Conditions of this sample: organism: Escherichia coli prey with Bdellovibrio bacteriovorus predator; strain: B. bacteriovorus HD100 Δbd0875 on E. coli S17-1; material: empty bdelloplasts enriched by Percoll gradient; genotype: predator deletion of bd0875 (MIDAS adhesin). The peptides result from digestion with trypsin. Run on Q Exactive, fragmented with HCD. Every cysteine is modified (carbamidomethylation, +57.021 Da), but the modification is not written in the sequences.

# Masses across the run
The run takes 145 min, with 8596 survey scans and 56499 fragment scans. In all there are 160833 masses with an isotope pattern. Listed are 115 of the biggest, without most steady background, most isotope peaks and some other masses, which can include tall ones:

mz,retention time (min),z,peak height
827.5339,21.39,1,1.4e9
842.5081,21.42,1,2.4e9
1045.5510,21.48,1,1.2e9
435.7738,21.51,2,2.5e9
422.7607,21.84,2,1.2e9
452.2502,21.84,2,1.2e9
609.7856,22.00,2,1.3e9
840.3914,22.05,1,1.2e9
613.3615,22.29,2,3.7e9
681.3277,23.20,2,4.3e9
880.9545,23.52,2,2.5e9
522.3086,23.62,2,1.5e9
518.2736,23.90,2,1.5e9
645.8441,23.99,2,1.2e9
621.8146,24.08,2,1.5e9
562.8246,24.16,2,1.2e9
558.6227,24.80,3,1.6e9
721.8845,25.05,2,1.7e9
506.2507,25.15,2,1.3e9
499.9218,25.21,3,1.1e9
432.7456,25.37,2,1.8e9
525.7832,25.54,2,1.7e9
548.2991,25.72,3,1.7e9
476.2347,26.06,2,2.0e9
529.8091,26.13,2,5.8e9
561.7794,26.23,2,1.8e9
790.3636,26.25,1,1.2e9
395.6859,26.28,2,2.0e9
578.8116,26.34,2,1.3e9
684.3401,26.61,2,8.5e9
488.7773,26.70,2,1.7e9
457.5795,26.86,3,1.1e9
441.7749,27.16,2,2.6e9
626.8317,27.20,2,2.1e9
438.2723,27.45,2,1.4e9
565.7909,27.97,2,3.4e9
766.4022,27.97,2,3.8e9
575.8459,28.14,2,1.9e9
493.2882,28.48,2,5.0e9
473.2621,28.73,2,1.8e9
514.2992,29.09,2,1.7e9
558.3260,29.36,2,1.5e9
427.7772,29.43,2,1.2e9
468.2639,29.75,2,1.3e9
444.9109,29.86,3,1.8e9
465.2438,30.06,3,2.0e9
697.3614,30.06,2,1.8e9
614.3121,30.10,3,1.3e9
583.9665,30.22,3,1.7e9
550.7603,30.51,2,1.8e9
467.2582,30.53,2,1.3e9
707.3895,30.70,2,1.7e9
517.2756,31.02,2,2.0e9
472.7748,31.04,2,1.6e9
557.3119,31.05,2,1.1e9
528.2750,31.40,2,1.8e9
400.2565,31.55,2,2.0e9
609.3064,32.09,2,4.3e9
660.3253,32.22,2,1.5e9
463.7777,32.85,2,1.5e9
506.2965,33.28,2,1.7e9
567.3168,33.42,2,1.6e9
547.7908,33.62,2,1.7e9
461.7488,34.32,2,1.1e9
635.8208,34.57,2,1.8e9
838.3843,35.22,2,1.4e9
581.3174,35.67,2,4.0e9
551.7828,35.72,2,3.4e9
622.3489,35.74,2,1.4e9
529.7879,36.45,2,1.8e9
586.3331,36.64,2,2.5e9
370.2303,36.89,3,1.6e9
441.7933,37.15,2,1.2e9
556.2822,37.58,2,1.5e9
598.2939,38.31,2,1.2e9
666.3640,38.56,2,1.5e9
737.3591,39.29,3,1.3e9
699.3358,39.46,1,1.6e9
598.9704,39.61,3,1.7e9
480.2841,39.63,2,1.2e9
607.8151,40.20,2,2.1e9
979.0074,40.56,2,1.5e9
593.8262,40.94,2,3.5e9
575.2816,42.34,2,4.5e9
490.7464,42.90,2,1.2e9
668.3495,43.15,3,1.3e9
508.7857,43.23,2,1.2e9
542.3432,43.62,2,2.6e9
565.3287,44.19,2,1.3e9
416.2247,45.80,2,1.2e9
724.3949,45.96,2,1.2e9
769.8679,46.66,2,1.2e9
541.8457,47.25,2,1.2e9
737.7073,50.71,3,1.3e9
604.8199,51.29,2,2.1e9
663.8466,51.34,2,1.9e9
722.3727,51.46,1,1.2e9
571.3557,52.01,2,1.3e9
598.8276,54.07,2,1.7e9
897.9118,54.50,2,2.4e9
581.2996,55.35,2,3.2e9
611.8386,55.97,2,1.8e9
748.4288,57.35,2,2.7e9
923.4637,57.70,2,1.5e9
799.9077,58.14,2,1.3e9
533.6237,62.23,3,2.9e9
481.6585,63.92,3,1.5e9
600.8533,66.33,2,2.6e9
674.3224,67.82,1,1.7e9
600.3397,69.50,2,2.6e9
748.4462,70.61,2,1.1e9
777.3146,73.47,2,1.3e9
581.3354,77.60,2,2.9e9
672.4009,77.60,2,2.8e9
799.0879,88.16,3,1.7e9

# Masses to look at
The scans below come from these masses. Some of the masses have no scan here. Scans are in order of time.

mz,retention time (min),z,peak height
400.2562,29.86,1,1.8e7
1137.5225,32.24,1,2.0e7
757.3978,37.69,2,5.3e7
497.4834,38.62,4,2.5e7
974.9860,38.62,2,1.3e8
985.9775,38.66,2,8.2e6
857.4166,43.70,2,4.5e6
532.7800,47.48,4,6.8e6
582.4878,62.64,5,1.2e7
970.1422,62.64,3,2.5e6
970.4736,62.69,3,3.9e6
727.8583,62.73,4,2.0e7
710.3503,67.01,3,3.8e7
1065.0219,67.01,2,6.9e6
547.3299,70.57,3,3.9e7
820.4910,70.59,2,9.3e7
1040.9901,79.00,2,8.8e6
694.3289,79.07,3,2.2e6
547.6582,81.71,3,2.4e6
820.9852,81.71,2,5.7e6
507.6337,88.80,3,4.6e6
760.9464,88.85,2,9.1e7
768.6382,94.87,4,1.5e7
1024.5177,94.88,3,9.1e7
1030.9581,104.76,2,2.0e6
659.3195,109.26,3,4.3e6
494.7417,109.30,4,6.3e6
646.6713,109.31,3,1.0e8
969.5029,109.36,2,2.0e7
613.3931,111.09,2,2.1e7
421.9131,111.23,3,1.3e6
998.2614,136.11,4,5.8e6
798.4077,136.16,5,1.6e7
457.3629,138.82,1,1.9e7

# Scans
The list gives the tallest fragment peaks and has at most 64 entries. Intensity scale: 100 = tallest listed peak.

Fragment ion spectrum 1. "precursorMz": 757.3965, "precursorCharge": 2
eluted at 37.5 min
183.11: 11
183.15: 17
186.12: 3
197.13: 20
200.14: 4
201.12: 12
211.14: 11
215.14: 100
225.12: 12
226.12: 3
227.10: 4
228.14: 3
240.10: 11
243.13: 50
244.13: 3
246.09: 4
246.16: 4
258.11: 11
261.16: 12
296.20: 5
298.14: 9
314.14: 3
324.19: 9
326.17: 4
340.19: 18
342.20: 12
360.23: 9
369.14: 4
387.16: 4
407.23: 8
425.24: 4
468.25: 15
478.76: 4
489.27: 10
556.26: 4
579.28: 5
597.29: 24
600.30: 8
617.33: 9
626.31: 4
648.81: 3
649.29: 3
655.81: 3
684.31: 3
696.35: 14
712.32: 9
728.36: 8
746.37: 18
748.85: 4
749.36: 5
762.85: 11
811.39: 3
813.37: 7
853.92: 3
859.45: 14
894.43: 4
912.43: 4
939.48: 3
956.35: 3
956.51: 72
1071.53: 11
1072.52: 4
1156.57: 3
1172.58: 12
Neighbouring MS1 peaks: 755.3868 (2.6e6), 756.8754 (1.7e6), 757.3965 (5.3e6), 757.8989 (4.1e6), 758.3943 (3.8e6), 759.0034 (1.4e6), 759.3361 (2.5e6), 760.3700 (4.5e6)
Assigned peaks:
y2	261.16
y3	360.23
y4	489.27
y5	617.33
y6	746.37
y7	859.45
y8	956.51
y8²⁺	478.76
y9	1071.53
y10	1172.58
b2	243.13
b3	342.20
y5-NH3	600.30
y6-H2O	728.36
y8-NH3	939.48
b2-H2O	225.12
b3-H2O	324.19
b4-H2O	425.24
a2	215.14
int VT-H2O	183.11
int PL-CO	183.15
int VT	201.12
int PL	211.14
int EQ-H2O	240.10
int EQ	258.11
int TDP	314.14
int DPL	326.17
int PLE	340.19
int PLEQE	597.29
int PLEQEV	696.35
Best match: EIVTDPLEQEVNK (prob. 0.90)

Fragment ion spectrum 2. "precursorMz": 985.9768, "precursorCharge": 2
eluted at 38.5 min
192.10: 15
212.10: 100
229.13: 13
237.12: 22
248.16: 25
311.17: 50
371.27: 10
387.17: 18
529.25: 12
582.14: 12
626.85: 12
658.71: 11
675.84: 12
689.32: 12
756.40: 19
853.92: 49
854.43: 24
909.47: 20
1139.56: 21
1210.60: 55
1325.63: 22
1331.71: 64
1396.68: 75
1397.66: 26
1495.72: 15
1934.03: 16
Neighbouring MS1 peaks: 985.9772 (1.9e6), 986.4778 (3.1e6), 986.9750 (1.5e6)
Assigned peaks:
y2	248.16
y10	1139.56
y11	1210.60
y12	1325.63
y13	1396.68
y14	1495.72
y16²⁺	853.92
a2	237.12
int PNV	311.17
Best match: YTPNVADATEAQIQQATK + a sodium ion in place of a proton (+21.982 Da) (site open) (prob. 0.40); or anything else (prob. 0.60)

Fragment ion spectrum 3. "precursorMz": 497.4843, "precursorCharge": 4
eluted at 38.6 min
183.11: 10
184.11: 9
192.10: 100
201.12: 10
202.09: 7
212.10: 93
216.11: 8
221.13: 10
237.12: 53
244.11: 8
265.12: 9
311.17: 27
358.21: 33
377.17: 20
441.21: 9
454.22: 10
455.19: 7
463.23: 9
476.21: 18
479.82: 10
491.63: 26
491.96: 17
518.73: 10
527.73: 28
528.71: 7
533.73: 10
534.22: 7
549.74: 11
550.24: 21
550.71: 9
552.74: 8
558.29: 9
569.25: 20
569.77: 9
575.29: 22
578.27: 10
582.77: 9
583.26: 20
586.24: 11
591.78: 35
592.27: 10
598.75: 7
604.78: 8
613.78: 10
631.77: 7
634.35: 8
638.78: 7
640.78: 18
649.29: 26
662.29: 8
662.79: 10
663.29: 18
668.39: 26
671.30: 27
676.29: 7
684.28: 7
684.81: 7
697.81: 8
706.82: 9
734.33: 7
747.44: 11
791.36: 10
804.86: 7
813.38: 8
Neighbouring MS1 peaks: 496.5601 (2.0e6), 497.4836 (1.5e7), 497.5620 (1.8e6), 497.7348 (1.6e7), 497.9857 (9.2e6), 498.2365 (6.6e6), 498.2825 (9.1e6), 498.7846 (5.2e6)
Assigned peaks:
y10²⁺	578.27
y11²⁺	613.78
y12²⁺	671.30
y13²⁺	706.82
y15²⁺	813.38
b2	265.12
b4	476.21
b5	575.29
y5-NH3	558.29
y10-NH3²⁺	569.77
y11-H2O²⁺	604.78
y12-H2O²⁺	662.29
y12-NH3²⁺	662.79
y13-H2O²⁺	697.81
y15-NH3²⁺	804.86
a2	237.12
int PNV	311.17
Best match: YTPNVADATEAQIQQATK with a calcium ion in place of two protons (+37.947 Da) (unlocalised) (prob. 0.40); or anything else (prob. 0.60)

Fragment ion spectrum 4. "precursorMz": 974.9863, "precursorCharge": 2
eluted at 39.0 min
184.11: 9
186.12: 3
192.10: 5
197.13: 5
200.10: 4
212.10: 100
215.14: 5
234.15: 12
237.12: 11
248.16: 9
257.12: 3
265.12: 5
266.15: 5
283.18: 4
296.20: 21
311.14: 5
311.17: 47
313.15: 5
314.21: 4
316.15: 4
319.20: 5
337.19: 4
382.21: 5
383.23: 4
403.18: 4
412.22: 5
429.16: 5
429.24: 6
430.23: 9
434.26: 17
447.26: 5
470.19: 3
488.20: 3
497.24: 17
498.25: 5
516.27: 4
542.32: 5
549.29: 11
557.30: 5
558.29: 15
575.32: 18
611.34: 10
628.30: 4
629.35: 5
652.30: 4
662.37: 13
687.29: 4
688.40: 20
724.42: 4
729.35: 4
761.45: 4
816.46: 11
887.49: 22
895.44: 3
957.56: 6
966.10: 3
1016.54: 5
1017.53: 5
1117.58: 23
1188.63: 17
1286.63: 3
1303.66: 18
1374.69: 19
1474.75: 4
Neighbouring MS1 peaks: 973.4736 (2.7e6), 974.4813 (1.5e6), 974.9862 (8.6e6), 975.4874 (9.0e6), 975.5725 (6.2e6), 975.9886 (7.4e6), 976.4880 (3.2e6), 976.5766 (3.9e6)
Assigned peaks:
y2	248.16
y3	319.20
y4	447.26
y5	575.32
y6	688.40
y7	816.46
y8	887.49
y9	1016.54
y10	1117.58
y11	1188.63
y12	1303.66
y13	1374.69
b2	265.12
y4-NH3	430.23
y5-NH3	558.29
y12-NH3	1286.63
a2	237.12
int PNV	311.17
int TPN	313.15
int PNVA	382.21
int TPNV	412.22
int PNVAD	497.24
Best match: YTPNVADATEAQIQQATK (prob. 0.99)

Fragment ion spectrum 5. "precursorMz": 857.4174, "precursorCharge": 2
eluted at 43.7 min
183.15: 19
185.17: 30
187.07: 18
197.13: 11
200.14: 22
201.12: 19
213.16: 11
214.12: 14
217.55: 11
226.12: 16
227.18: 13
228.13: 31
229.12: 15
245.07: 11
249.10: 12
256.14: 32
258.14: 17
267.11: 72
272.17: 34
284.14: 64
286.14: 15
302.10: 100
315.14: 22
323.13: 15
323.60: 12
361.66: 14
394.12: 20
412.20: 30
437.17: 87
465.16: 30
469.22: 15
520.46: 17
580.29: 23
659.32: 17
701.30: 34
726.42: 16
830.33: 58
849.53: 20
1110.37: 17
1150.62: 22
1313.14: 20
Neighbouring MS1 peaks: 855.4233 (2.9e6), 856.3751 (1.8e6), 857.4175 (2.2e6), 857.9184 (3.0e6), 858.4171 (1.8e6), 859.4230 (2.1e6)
Assigned peaks:
y10	1150.62
b2	187.07
b3	302.10
b4	465.16
b6	701.30
b7	830.33
a4	437.17
int GIG	228.13
int DDY	394.12
int PWQ	412.20
int PWQG	469.22
Best match: ADDYVHEKPWQGIGV (prob. 0.70); or anything else (prob. 0.30)

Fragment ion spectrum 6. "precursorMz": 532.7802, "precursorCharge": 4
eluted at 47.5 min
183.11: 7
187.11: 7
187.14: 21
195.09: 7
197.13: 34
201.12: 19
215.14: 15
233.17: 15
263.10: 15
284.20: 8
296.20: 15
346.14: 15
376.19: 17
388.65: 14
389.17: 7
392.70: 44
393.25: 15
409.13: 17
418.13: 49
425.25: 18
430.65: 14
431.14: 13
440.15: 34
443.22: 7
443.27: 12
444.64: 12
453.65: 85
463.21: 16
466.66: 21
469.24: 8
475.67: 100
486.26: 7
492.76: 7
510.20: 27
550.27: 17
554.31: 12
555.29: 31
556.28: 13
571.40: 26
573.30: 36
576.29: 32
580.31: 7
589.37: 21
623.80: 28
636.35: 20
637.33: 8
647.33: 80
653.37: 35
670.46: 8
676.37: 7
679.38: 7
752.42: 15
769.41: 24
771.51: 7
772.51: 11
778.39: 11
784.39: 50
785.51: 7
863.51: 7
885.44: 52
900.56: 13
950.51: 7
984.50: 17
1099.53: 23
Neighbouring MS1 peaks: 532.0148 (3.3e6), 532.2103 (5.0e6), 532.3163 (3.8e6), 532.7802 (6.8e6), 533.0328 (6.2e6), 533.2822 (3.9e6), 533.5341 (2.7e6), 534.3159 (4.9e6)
Assigned peaks:
y3	463.21
y4	576.29
y5	647.33
y6	784.39
y6²⁺	392.70
y7	885.44
y7²⁺	443.22
y8	984.50
y8²⁺	492.76
y9	1099.53
y9²⁺	550.27
y10²⁺	623.80
y13²⁺	778.39
b5	486.26
b6	573.30
b8	769.41
b5-NH3	469.24
b6-H2O	555.29
b6-NH3	556.28
int SGNS	346.14
int IFD	376.19
Best match: KVSGNSPVIFDVTHALQCR (prob. 0.99)

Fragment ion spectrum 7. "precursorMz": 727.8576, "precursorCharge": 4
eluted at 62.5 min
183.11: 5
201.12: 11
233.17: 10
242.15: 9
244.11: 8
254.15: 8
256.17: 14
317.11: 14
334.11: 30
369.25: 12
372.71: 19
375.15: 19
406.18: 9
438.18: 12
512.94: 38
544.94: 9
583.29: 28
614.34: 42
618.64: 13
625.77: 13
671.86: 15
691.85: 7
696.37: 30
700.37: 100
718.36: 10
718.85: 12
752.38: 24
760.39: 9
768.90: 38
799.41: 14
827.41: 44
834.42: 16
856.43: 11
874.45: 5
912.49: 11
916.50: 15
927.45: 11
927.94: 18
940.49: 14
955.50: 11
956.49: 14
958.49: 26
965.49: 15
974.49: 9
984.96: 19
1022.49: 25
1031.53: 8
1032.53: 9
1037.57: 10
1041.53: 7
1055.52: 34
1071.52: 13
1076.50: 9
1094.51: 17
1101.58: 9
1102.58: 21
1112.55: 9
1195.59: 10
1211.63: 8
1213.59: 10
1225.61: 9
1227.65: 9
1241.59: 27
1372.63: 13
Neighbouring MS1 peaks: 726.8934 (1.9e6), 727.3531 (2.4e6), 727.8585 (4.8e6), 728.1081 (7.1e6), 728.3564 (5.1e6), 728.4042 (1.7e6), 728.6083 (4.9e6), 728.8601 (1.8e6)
Assigned peaks:
y6²⁺	372.71
y11²⁺	614.34
y12²⁺	671.86
y13²⁺	700.37
y14²⁺	768.90
y14³⁺	512.94
y15²⁺	834.42
y17²⁺	927.45
y17³⁺	618.64
y18²⁺	984.96
b5	583.29
b6	696.37
b7	827.41
b8	940.49
b9	1055.52
b10	1112.55
b11	1241.59
b12	1372.63
y7-NH3	856.43
y8-NH3	955.50
y13-NH3²⁺	691.85
y14-NH3²⁺	760.39
a7	799.41
a11	1213.59
int AAL	256.17
Best match: ERAPELMIDGEMHGDAALVEAIRNDR (prob. 0.90)

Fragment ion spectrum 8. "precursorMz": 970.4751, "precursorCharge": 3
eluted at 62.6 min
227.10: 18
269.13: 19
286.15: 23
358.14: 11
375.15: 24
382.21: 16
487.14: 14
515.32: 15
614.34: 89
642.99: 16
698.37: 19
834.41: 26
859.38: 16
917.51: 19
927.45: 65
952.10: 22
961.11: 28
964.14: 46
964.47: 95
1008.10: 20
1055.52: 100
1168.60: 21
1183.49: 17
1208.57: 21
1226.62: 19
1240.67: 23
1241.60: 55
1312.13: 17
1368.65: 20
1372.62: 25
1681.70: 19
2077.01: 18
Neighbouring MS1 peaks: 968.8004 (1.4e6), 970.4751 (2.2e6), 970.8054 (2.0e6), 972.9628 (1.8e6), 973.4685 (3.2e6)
Assigned peaks:
y11²⁺	614.34
y15²⁺	834.41
y17²⁺	927.45
y24²⁺	1312.13
b2	286.15
b9	1055.52
b11	1241.60
b12	1372.62
b15	1681.70
b2-NH3	269.13
prec-H2O³⁺	964.14
prec-NH3³⁺	964.47
int PE	227.10
Best match: ERAPELMIDGEMHGDAALVEAIRNDR at M+1 (prob. 0.60); or anything else (prob. 0.40)

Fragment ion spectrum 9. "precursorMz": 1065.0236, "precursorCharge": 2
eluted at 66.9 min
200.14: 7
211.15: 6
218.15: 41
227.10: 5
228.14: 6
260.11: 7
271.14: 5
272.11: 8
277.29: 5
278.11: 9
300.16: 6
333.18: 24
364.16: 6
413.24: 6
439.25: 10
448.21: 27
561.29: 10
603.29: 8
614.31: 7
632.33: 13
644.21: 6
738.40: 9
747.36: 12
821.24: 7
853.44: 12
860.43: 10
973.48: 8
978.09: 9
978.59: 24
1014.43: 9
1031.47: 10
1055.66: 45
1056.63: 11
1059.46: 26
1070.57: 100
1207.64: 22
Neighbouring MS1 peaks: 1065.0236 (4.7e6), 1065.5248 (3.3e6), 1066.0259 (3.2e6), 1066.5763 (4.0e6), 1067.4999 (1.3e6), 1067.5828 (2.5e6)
Assigned peaks:
y2	218.15
y3	333.18
y4	448.21
y5	561.29
y6	632.33
y7	747.36
y8	860.43
y10	1070.57
y11	1207.64
b10	1059.46
y2-H2O	200.14
y6-H2O	614.31
b3-H2O	272.11
a10	1031.47
int PL	211.15
int NI	228.14
int MQ	260.11
int YN	278.11
int IDA	300.16
int LIDA	413.24
int PLID	439.25
Best match: GTMQGGYNIHPLIDALDDAK (prob. 0.90)

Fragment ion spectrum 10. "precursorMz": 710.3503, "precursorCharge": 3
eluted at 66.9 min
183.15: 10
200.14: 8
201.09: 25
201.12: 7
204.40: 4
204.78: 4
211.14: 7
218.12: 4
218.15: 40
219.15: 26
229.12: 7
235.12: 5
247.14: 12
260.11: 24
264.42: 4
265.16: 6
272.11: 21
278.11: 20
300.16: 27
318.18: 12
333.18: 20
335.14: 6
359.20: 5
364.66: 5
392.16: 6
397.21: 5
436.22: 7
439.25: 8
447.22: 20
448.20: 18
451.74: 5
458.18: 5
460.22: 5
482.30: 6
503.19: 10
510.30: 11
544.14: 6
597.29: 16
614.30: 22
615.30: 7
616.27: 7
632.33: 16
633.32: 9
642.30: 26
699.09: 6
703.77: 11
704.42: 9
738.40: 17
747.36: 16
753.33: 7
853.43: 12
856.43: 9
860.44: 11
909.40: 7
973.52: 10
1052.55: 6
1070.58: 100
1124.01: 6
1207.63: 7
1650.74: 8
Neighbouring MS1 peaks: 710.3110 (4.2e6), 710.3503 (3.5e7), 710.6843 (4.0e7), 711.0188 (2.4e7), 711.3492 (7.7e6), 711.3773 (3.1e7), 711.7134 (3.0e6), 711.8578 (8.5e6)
The same neutral mass as scan 9, in a different charge state and at about the same time. The peaks in common include that scan's y2, y3, y4, y6, y7, y8, y10 and y11.
Assigned peaks:
y2	218.15
y3	333.18
y4	448.20
y6	632.33
y7	747.36
y8	860.44
y9	973.52
y10	1070.58
y11	1207.63
y16²⁺	856.43
y2-H2O	200.14
y2-NH3	201.12
y6-H2O	614.30
y6-NH3	615.30
y10-H2O	1052.55
b3-H2O	272.11
b5-NH3	458.18
int PL-CO	183.15
int PL	211.14
int ID	229.12
int HP	235.12
int MQ	260.11
int YN	278.11
int IDA	300.16
int GYN	335.14
int GGYN	392.16
int PLID	439.25
int PLIDA	510.30
Best match: GTMQGGYNIHPLIDALDDAK (prob. 0.99)

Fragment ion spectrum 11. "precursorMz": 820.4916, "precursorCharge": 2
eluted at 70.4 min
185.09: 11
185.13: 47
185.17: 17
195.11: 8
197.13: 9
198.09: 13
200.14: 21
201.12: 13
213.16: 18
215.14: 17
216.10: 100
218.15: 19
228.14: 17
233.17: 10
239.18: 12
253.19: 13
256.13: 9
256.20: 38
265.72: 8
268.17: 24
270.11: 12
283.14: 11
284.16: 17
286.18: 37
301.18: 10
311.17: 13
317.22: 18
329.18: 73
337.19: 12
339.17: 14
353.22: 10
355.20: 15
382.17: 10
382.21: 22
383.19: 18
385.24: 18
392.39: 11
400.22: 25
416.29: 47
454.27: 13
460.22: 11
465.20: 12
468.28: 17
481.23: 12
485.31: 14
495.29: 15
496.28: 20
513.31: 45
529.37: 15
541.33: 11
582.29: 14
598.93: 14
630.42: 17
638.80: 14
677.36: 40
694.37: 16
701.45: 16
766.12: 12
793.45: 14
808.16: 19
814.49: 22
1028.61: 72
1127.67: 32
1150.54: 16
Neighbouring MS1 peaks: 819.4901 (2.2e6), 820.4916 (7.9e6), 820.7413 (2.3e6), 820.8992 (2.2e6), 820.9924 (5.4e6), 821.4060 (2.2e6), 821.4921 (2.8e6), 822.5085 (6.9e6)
Assigned peaks:
y2	218.15
y3	317.22
y4	416.29
y5	529.37
y6	630.42
y7	701.45
y11	1028.61
y12	1127.67
b2	185.13
b3	286.18
b4	400.22
b5	513.31
y2-H2O	200.14
y2-NH3	201.12
b3-H2O	268.17
b4-H2O	382.21
b4-NH3	383.19
b5-H2O	495.29
b5-NH3	496.28
a5	485.31
int GVA	228.14
int LTN-H2O	311.17
int LTN	329.18
int VATI	385.24
Best match: ALTNLVGNGVATIVVAK (prob. 0.99)

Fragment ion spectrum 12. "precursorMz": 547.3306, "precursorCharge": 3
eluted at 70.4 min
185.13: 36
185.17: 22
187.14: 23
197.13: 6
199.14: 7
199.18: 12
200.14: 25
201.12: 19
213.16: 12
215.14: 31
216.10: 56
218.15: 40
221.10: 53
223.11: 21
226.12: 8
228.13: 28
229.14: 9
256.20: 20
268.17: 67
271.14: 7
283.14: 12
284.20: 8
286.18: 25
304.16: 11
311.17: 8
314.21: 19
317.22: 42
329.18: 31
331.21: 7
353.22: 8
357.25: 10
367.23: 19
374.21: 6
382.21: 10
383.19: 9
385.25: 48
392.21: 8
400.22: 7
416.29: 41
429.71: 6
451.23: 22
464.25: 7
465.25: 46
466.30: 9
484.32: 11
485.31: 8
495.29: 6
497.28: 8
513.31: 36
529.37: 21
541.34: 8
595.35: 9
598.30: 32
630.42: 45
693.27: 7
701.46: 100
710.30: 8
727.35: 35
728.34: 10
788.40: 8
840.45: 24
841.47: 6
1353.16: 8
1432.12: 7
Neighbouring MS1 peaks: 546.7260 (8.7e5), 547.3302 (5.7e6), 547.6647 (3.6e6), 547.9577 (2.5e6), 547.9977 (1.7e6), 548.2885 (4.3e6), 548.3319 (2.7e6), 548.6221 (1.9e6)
Same neutral mass as scan 11, at another charge and at about the same time. Recurring here: that scan's b4, b5, y2, y3, y4, y5, y6 and y7.
Assigned peaks:
y2	218.15
y3	317.22
y4	416.29
y5	529.37
y6	630.42
y7	701.46
b2	185.13
b3	286.18
b4	400.22
b5	513.31
b9	840.45
y2-H2O	200.14
y2-NH3	201.12
b3-H2O	268.17
b4-H2O	382.21
b4-NH3	383.19
b5-H2O	495.29
a5	485.31
int LV-CO	185.17
int LT-CO	187.14
int LT-H2O	197.13
int VV	199.14
int LV	213.16
int LT	215.14
int TN	216.10
int NL	228.13
int VGN	271.14
int LTN-H2O	311.17
int TIV	314.21
int LTN	329.18
int VATI	385.25
Best match: ALTNLVGNGVATIVVAK (prob. 0.99)

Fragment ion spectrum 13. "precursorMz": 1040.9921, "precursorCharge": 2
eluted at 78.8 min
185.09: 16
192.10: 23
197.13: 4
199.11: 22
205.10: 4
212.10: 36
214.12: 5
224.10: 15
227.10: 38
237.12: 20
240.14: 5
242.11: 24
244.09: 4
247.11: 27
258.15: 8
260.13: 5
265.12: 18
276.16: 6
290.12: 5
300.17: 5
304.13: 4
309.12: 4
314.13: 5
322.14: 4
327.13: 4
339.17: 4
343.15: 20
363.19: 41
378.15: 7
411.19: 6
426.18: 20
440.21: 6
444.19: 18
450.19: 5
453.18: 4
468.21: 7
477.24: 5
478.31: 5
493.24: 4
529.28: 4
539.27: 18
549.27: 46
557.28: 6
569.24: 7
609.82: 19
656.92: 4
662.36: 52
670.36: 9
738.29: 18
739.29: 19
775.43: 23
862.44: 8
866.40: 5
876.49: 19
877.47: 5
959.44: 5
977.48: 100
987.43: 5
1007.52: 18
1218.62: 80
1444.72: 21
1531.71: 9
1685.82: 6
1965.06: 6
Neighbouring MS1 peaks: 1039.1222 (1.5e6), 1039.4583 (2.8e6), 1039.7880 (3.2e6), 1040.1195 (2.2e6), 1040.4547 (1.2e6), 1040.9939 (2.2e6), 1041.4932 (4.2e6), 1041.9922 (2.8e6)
Assigned peaks:
y2	276.16
y3	363.19
y4	549.27
y5	662.36
y6	775.43
y7	876.49
y8	1007.52
y10	1218.62
y10²⁺	609.82
y12	1444.72
y15	1685.82
y17²⁺	959.44
b2	265.12
b4	453.18
y2-H2O	258.15
b2-H2O	247.11
b3-H2O	378.15
a2	237.12
int PS	185.09
int PE-CO	199.11
int PN	212.10
int GPS-H2O	224.10
int PE	227.10
int GPS	242.11
int TMG	290.12
int LW	300.17
int SPE	314.13
int GPSP	339.17
int PNM	343.15
int PSPE	411.19
int PNMT	444.19
int PNMTI	557.28
int PEPNM	569.24
int PNMTIL	670.36
Best match: YTMGPSPEPNMTILWSEK (prob. 0.99)

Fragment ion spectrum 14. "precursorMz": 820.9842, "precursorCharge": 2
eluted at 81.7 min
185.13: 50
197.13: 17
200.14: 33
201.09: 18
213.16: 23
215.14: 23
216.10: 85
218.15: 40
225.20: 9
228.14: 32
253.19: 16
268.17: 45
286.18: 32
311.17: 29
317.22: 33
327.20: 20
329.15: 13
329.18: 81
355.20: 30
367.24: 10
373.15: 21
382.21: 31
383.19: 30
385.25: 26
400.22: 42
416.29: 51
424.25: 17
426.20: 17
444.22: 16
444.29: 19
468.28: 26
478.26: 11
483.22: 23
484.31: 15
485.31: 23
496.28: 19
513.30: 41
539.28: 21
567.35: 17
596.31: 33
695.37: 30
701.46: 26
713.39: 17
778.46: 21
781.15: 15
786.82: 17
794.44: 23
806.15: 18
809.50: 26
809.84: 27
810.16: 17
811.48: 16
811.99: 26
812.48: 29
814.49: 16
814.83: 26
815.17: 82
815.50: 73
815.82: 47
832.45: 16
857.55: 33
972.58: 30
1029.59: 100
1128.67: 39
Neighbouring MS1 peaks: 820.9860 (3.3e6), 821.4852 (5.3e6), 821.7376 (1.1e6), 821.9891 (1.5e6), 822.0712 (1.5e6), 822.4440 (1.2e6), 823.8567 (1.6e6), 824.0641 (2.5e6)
Relative to scan 12, this peptide measures about 0.98 Da heavier. The peaks in common include that scan's b2, b3, b4, b5, y2, y3, y4 and y7.
Assigned peaks:
y2	218.15
y3	317.22
y4	416.29
y7	701.46
y9	857.55
y10	972.58
y11	1029.59
y12	1128.67
b2	185.13
b3	286.18
b4	400.22
b5	513.30
y2-H2O	200.14
b3-H2O	268.17
b4-H2O	382.21
b4-NH3	383.19
b5-NH3	496.28
a5	485.31
prec-H2O²⁺	811.99
prec-NH3²⁺	812.48
int GVA	228.14
int LTN-H2O	311.17
int NLV	327.20
int VGN(deam)G	329.15
int LTN	329.18
int VATI	385.25
Best match: ALTNLVGN(deam)GVATIVVAK (prob. 0.99)

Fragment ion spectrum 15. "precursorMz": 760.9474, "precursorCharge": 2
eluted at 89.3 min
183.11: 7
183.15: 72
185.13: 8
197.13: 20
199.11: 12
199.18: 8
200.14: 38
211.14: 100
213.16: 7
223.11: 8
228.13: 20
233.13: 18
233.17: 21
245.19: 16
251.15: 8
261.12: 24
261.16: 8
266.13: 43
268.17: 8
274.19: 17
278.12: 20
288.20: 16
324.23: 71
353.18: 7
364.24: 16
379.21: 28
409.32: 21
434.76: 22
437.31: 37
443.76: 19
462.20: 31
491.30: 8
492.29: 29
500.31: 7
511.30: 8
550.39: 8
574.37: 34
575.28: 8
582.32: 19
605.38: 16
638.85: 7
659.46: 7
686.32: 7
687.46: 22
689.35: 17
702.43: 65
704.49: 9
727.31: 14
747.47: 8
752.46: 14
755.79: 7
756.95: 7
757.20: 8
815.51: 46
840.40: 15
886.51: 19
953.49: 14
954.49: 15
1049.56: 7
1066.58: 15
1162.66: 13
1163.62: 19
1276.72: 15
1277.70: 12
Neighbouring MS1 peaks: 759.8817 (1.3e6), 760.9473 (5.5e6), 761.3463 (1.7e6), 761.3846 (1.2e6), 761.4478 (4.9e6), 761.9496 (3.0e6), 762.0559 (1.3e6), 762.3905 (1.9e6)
Assigned peaks:
y2	245.19
b2	211.14
b3	324.23
b4	437.31
b5	550.39
b6	687.46
b7	815.51
b9²⁺	500.31
b10	1162.66
b11	1276.72
b11²⁺	638.85
y6-NH3	689.35
y8-H2O	953.49
y9-H2O	1066.58
b9-H2O²⁺	491.30
a2	183.15
a4	409.32
a6	659.46
int LIH	364.24
int IHQ	379.21
int PSYN	462.20
int LIHQ	492.29
int PLLIH	574.37
int PSYNL	575.28
int PLLIHQ	702.43
y8-H2O 13C	954.49
Best match: IPLLIHQPSYNLL (prob. 0.98)

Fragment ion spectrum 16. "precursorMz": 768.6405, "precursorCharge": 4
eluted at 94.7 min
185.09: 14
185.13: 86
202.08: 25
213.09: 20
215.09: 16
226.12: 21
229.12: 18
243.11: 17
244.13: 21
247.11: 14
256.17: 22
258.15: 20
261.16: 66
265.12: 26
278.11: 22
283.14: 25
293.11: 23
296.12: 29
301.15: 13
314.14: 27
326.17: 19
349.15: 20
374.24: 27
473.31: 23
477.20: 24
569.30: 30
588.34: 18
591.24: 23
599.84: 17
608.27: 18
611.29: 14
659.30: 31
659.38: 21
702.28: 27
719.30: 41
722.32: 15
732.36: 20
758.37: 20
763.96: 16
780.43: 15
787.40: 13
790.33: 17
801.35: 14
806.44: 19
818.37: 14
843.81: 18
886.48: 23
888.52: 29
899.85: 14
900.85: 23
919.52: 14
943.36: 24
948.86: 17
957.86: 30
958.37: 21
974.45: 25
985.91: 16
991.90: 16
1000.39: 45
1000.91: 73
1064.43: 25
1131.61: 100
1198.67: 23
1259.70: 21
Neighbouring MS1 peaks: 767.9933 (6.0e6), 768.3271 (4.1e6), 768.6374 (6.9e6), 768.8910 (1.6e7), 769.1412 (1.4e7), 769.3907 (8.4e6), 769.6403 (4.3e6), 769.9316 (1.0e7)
Assigned peaks:
y2	261.16
y3	374.24
y4	473.31
y5	588.34
y7	806.44
y8	919.52
y10	1131.61
y11	1259.70
y14²⁺	780.43
b2	185.13
b3	256.17
b6	569.30
b7	732.36
b9	974.45
y2-NH3	244.13
int SNV	301.15
int PDL	326.17
int FSN	349.15
int PSEY	477.20
int PDLFAD	659.30
Best match: LAAPSEYNQVEYFSNVKPDLFADVINK (prob. 0.99)

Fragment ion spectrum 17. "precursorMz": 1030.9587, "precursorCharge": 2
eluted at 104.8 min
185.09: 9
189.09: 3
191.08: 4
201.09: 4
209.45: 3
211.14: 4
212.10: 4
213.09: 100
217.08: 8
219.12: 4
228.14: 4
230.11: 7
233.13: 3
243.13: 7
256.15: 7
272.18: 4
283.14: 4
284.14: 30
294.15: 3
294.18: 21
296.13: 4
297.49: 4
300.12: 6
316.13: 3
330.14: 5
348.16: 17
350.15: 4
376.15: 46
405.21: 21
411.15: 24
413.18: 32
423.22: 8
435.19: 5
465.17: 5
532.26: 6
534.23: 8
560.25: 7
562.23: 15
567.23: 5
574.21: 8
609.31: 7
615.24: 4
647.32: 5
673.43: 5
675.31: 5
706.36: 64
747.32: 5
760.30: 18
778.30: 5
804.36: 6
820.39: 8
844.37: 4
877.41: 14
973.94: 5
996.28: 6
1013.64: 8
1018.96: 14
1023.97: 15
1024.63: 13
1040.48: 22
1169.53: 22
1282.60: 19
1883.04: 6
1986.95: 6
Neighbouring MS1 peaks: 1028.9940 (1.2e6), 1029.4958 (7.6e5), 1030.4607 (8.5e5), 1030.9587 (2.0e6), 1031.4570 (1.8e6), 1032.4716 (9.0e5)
Assigned peaks:
y2	294.18
y3	423.22
y4	609.31
y5	706.36
y6	820.39
y7	877.41
y8	1040.48
y9	1169.53
y10	1282.60
b2	217.08
b6	778.30
y3-H2O	405.21
b3-H2O	296.13
b4-H2O	411.15
b5-H2O	574.21
b6-H2O	760.30
a2	189.09
int SPD	300.12
int PDY	376.15
int PWE	413.18
int PWEF	560.25
int PDYW	562.23
int PDYWL	675.31
int PDYWLE	804.36
Best match: ESPDYWLEYGNPWEFK at M+1 (prob. 0.99)

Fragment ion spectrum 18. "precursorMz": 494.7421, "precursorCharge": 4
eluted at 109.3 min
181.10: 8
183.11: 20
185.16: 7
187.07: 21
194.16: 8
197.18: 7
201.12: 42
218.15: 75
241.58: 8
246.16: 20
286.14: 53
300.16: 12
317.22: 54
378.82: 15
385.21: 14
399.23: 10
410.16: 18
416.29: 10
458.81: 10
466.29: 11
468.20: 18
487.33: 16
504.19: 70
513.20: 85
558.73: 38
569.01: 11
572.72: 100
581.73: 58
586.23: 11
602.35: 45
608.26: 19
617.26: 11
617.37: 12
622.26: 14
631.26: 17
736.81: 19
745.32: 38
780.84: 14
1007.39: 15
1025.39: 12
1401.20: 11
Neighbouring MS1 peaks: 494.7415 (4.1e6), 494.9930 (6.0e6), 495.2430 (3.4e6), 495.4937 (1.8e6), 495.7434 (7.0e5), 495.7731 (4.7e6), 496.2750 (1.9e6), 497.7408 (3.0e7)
Assigned peaks:
y2	218.15
y3	317.22
y4	416.29
y5	487.33
y6	602.35
b8	1025.39
b9²⁺	581.73
b10²⁺	631.26
b12²⁺	745.32
b13²⁺	780.84
y2-NH3	201.12
b8-H2O	1007.39
b9-H2O²⁺	572.72
b10-H2O²⁺	622.26
b12-NH3²⁺	736.81
int DA	187.07
int DAV	286.14
int IDA	300.16
int DAVV	385.21
int VIDA	399.23
Best match: EVDWTQLDHVIDAVVAK with a calcium ion in place of two protons (+37.947 Da) (unlocalised) (prob. 0.90)

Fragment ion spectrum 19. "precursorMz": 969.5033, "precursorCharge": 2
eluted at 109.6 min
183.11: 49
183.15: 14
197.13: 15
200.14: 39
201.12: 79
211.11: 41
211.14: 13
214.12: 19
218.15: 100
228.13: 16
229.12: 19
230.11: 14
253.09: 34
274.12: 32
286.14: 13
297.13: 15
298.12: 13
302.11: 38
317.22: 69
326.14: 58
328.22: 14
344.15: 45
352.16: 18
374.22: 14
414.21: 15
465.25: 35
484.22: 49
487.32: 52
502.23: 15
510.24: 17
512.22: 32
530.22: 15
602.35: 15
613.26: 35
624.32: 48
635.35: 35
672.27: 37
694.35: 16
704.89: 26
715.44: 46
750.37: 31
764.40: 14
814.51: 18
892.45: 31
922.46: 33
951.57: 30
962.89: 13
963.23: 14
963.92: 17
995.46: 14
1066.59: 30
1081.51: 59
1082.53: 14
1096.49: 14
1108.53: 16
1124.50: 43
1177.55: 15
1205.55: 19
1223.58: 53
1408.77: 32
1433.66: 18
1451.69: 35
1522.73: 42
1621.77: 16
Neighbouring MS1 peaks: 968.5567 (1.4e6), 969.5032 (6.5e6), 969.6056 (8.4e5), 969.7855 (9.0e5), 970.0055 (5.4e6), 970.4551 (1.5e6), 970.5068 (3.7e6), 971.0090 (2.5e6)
Against scan 18, the neutral mass is about 37.95 Da lighter. Recurring here: that scan's y2, y3, y5 and y6.
Assigned peaks:
y2	218.15
y3	317.22
y5	487.32
y6	602.35
y7	715.44
y8	814.51
y9	951.57
y10	1066.59
y13	1408.77
y13²⁺	704.89
b2	229.12
b3	344.15
b4	530.22
b9	1124.50
b10	1223.58
b12	1451.69
b13	1522.73
b14	1621.77
y2-H2O	200.14
b2-H2O	211.11
b3-H2O	326.14
b4-H2O	512.22
b5-H2O	613.26
b10-H2O	1205.55
b12-H2O	1433.66
a2	201.12
a4	502.23
int TQ	230.11
int DH	253.09
int DW-CO	274.12
int DAV	286.14
int DW	302.11
int DHV	352.16
int LDHV	465.25
Best match: EVDWTQLDHVIDAVVAK (prob. 0.99)

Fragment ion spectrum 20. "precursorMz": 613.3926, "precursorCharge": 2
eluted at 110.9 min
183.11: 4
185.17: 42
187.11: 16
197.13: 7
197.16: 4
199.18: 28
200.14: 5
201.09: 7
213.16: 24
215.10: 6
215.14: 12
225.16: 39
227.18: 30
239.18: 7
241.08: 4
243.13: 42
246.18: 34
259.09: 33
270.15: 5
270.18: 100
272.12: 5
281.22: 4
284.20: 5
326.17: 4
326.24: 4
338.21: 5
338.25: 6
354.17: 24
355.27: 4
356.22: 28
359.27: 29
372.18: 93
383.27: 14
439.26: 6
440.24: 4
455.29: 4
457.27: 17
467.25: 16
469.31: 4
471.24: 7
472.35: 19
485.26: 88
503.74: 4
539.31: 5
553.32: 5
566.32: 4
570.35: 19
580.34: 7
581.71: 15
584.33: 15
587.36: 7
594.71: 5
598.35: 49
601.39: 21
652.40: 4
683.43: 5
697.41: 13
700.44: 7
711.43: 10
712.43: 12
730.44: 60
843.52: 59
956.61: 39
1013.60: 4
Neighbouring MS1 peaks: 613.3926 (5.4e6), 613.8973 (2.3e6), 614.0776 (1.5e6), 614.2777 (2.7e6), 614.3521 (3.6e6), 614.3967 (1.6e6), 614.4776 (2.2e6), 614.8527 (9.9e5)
Assigned peaks:
y2	246.18
y3	359.27
y4	472.35
y5	601.39
y6	730.44
y7	843.52
y8	956.61
b3	270.18
b4	383.27
y6-H2O	712.43
a4	355.27
int LVL	326.24
int LIE-H2O	338.21
int IEE-H2O	354.17
int LIE	356.22
int IEE	372.18
int VLIE	455.29
int LIEE	485.26
Best match: GLVLIEELLVK (prob. 0.99)

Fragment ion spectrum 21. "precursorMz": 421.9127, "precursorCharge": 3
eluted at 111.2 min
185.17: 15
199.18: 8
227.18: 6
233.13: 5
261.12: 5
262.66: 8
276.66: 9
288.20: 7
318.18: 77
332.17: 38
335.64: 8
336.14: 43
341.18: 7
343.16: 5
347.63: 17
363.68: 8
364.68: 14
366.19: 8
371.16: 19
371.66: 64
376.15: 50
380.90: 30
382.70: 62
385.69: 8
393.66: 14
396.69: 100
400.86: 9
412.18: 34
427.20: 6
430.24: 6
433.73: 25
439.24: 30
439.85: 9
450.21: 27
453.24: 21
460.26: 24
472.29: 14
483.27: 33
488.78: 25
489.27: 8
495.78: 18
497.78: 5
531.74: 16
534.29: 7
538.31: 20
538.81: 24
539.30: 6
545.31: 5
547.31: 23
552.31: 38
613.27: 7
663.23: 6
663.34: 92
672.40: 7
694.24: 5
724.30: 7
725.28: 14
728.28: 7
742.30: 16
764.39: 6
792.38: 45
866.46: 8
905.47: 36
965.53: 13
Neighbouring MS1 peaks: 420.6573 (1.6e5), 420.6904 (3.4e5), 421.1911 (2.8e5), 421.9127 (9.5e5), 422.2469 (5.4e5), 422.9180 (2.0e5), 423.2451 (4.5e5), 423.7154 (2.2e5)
Assigned peaks:
y8²⁺	497.78
y9²⁺	547.31
b6	663.34
b7	792.38
b8	905.47
y8-H2O²⁺	488.78
y8-NH3²⁺	489.27
y9-H2O²⁺	538.31
y9-NH3²⁺	538.81
a7	764.39
Best match: GLVLIEELLVK plus a calcium ion in place of two protons (+37.947 Da), site not determined (prob. 0.55); or anything else (prob. 0.45)

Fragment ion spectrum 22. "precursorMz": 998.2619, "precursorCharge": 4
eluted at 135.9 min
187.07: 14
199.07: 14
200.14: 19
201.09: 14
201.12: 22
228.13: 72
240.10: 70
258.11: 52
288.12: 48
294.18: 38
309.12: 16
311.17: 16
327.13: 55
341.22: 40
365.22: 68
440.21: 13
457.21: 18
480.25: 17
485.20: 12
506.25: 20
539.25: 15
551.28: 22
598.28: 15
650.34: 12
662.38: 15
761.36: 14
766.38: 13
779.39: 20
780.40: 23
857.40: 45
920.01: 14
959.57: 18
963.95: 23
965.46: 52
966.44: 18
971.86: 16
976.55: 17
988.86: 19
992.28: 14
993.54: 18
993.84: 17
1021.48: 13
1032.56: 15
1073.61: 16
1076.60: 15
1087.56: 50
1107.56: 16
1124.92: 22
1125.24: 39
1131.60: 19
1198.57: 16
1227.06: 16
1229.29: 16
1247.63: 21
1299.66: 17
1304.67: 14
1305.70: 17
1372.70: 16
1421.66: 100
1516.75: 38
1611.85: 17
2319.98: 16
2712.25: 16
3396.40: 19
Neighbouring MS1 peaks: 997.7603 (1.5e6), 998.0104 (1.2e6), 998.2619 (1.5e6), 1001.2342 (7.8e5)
Assigned peaks:
y2	294.18
y3	365.22
y4	480.25
y5	551.28
y6	650.34
y7	779.39
y9	965.46
y13	1421.66
y17²⁺	963.95
y22²⁺	1247.63
y24²⁺	1372.70
b3	288.12
b5-H2O	485.20
b6-H2O	598.28
int ADA	258.11
int LIN	341.22
int DPLM	457.21
int HRPD	506.25
y7 13C	780.40
Best match: SAEQSLINLATDHLDLLLIHRPDPLMDADEVADAFK at M+3 (prob. 0.80); or SAEQSLIN(deam)LATDHLDLLLIHRPDPLMDADEVADAFK at M+2 (prob. 0.10)
Either deamidation, or the instrument picked a heavier isotope.

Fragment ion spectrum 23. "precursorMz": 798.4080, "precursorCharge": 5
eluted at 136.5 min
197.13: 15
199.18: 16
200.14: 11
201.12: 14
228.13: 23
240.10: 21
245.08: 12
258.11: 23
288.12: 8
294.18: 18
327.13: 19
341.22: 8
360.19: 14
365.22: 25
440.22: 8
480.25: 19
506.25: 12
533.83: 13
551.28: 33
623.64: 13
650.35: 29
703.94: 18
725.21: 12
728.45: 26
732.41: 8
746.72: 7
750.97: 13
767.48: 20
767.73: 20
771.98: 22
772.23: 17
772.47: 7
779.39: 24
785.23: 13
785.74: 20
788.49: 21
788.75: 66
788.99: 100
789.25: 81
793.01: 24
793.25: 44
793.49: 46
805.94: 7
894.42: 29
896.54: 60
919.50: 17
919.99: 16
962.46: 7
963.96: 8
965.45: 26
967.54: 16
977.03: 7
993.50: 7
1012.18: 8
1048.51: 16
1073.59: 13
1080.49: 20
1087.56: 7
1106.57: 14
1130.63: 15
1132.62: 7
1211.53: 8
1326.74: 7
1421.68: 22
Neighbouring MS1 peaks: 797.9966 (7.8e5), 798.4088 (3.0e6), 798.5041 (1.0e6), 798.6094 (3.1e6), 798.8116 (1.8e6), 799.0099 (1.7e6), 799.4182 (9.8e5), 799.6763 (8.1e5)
Assigned peaks:
y2	294.18
y3	365.22
y4	480.25
y5	551.28
y6	650.35
y7	779.39
y8	894.42
y9	965.45
y10	1080.49
y11	1211.53
y13	1421.68
y17²⁺	963.96
b3	288.12
int ADA	258.11
int HRPD	506.25
Best match: SAEQSLIN(deam)LATDHLDLLLIHRPDPLMDADEVADAFK (prob. 0.25); or SAEQSLINLATDHLDLLLIHRPDPLMDADEVADAFK at M+1 (prob. 0.05); or anything else (prob. 0.70)

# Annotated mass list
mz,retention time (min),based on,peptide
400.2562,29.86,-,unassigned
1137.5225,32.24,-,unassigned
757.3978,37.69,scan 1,EIVTDPLEQEVNK
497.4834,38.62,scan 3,"YTPNVADATEAQIQQATK and a calcium ion in place of two protons (+37.947 Da), position not fixed by the fragments (only a guess)"
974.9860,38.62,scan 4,YTPNVADATEAQIQQATK
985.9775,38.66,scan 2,"YTPNVADATEAQIQQATK and a sodium ion in place of a proton (+21.982 Da), position not fixed by the fragments (only a guess)"
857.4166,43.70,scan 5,ADDYVHEKPWQGIGV (uncertain)
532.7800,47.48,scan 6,KVSGNSPVIFDVTHALQCR
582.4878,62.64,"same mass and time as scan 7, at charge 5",ERAPELMIDGEMHGDAALVEAIRNDR
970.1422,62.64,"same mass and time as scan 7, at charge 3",ERAPELMIDGEMHGDAALVEAIRNDR
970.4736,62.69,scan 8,ERAPELMIDGEMHGDAALVEAIRNDR at M+1 (uncertain)
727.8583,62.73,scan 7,ERAPELMIDGEMHGDAALVEAIRNDR
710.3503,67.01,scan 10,GTMQGGYNIHPLIDALDDAK
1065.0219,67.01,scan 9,GTMQGGYNIHPLIDALDDAK
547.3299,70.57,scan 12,ALTNLVGNGVATIVVAK
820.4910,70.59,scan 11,ALTNLVGNGVATIVVAK
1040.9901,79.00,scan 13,YTMGPSPEPNMTILWSEK
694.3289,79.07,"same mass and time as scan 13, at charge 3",YTMGPSPEPNMTILWSEK
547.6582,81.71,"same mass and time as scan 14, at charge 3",ALTNLVGN(deam)GVATIVVAK
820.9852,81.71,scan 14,ALTNLVGN(deam)GVATIVVAK
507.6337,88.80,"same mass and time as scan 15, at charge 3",IPLLIHQPSYNLL
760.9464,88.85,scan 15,IPLLIHQPSYNLL
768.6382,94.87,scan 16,LAAPSEYNQVEYFSNVKPDLFADVINK
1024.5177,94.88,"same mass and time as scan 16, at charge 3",LAAPSEYNQVEYFSNVKPDLFADVINK
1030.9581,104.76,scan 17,ESPDYWLEYGNPWEFK at M+1
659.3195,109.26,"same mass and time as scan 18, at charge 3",EVDWTQLDHVIDAVVAK with a calcium ion in place of two protons (+37.947 Da) (unlocalised)
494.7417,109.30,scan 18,EVDWTQLDHVIDAVVAK with a calcium ion in place of two protons (+37.947 Da); the site is not settled
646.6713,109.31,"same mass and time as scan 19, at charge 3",EVDWTQLDHVIDAVVAK
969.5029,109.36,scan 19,EVDWTQLDHVIDAVVAK
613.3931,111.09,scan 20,GLVLIEELLVK
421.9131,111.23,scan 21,"GLVLIEELLVK plus a calcium ion in place of two protons (+37.947 Da), site not determined (uncertain)"
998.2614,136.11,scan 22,SAEQSLINLATDHLDLLLIHRPDPLMDADEVADAFK at M+3 (uncertain)
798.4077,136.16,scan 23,SAEQSLIN(deam)LATDHLDLLLIHRPDPLMDADEVADAFK (only a guess)
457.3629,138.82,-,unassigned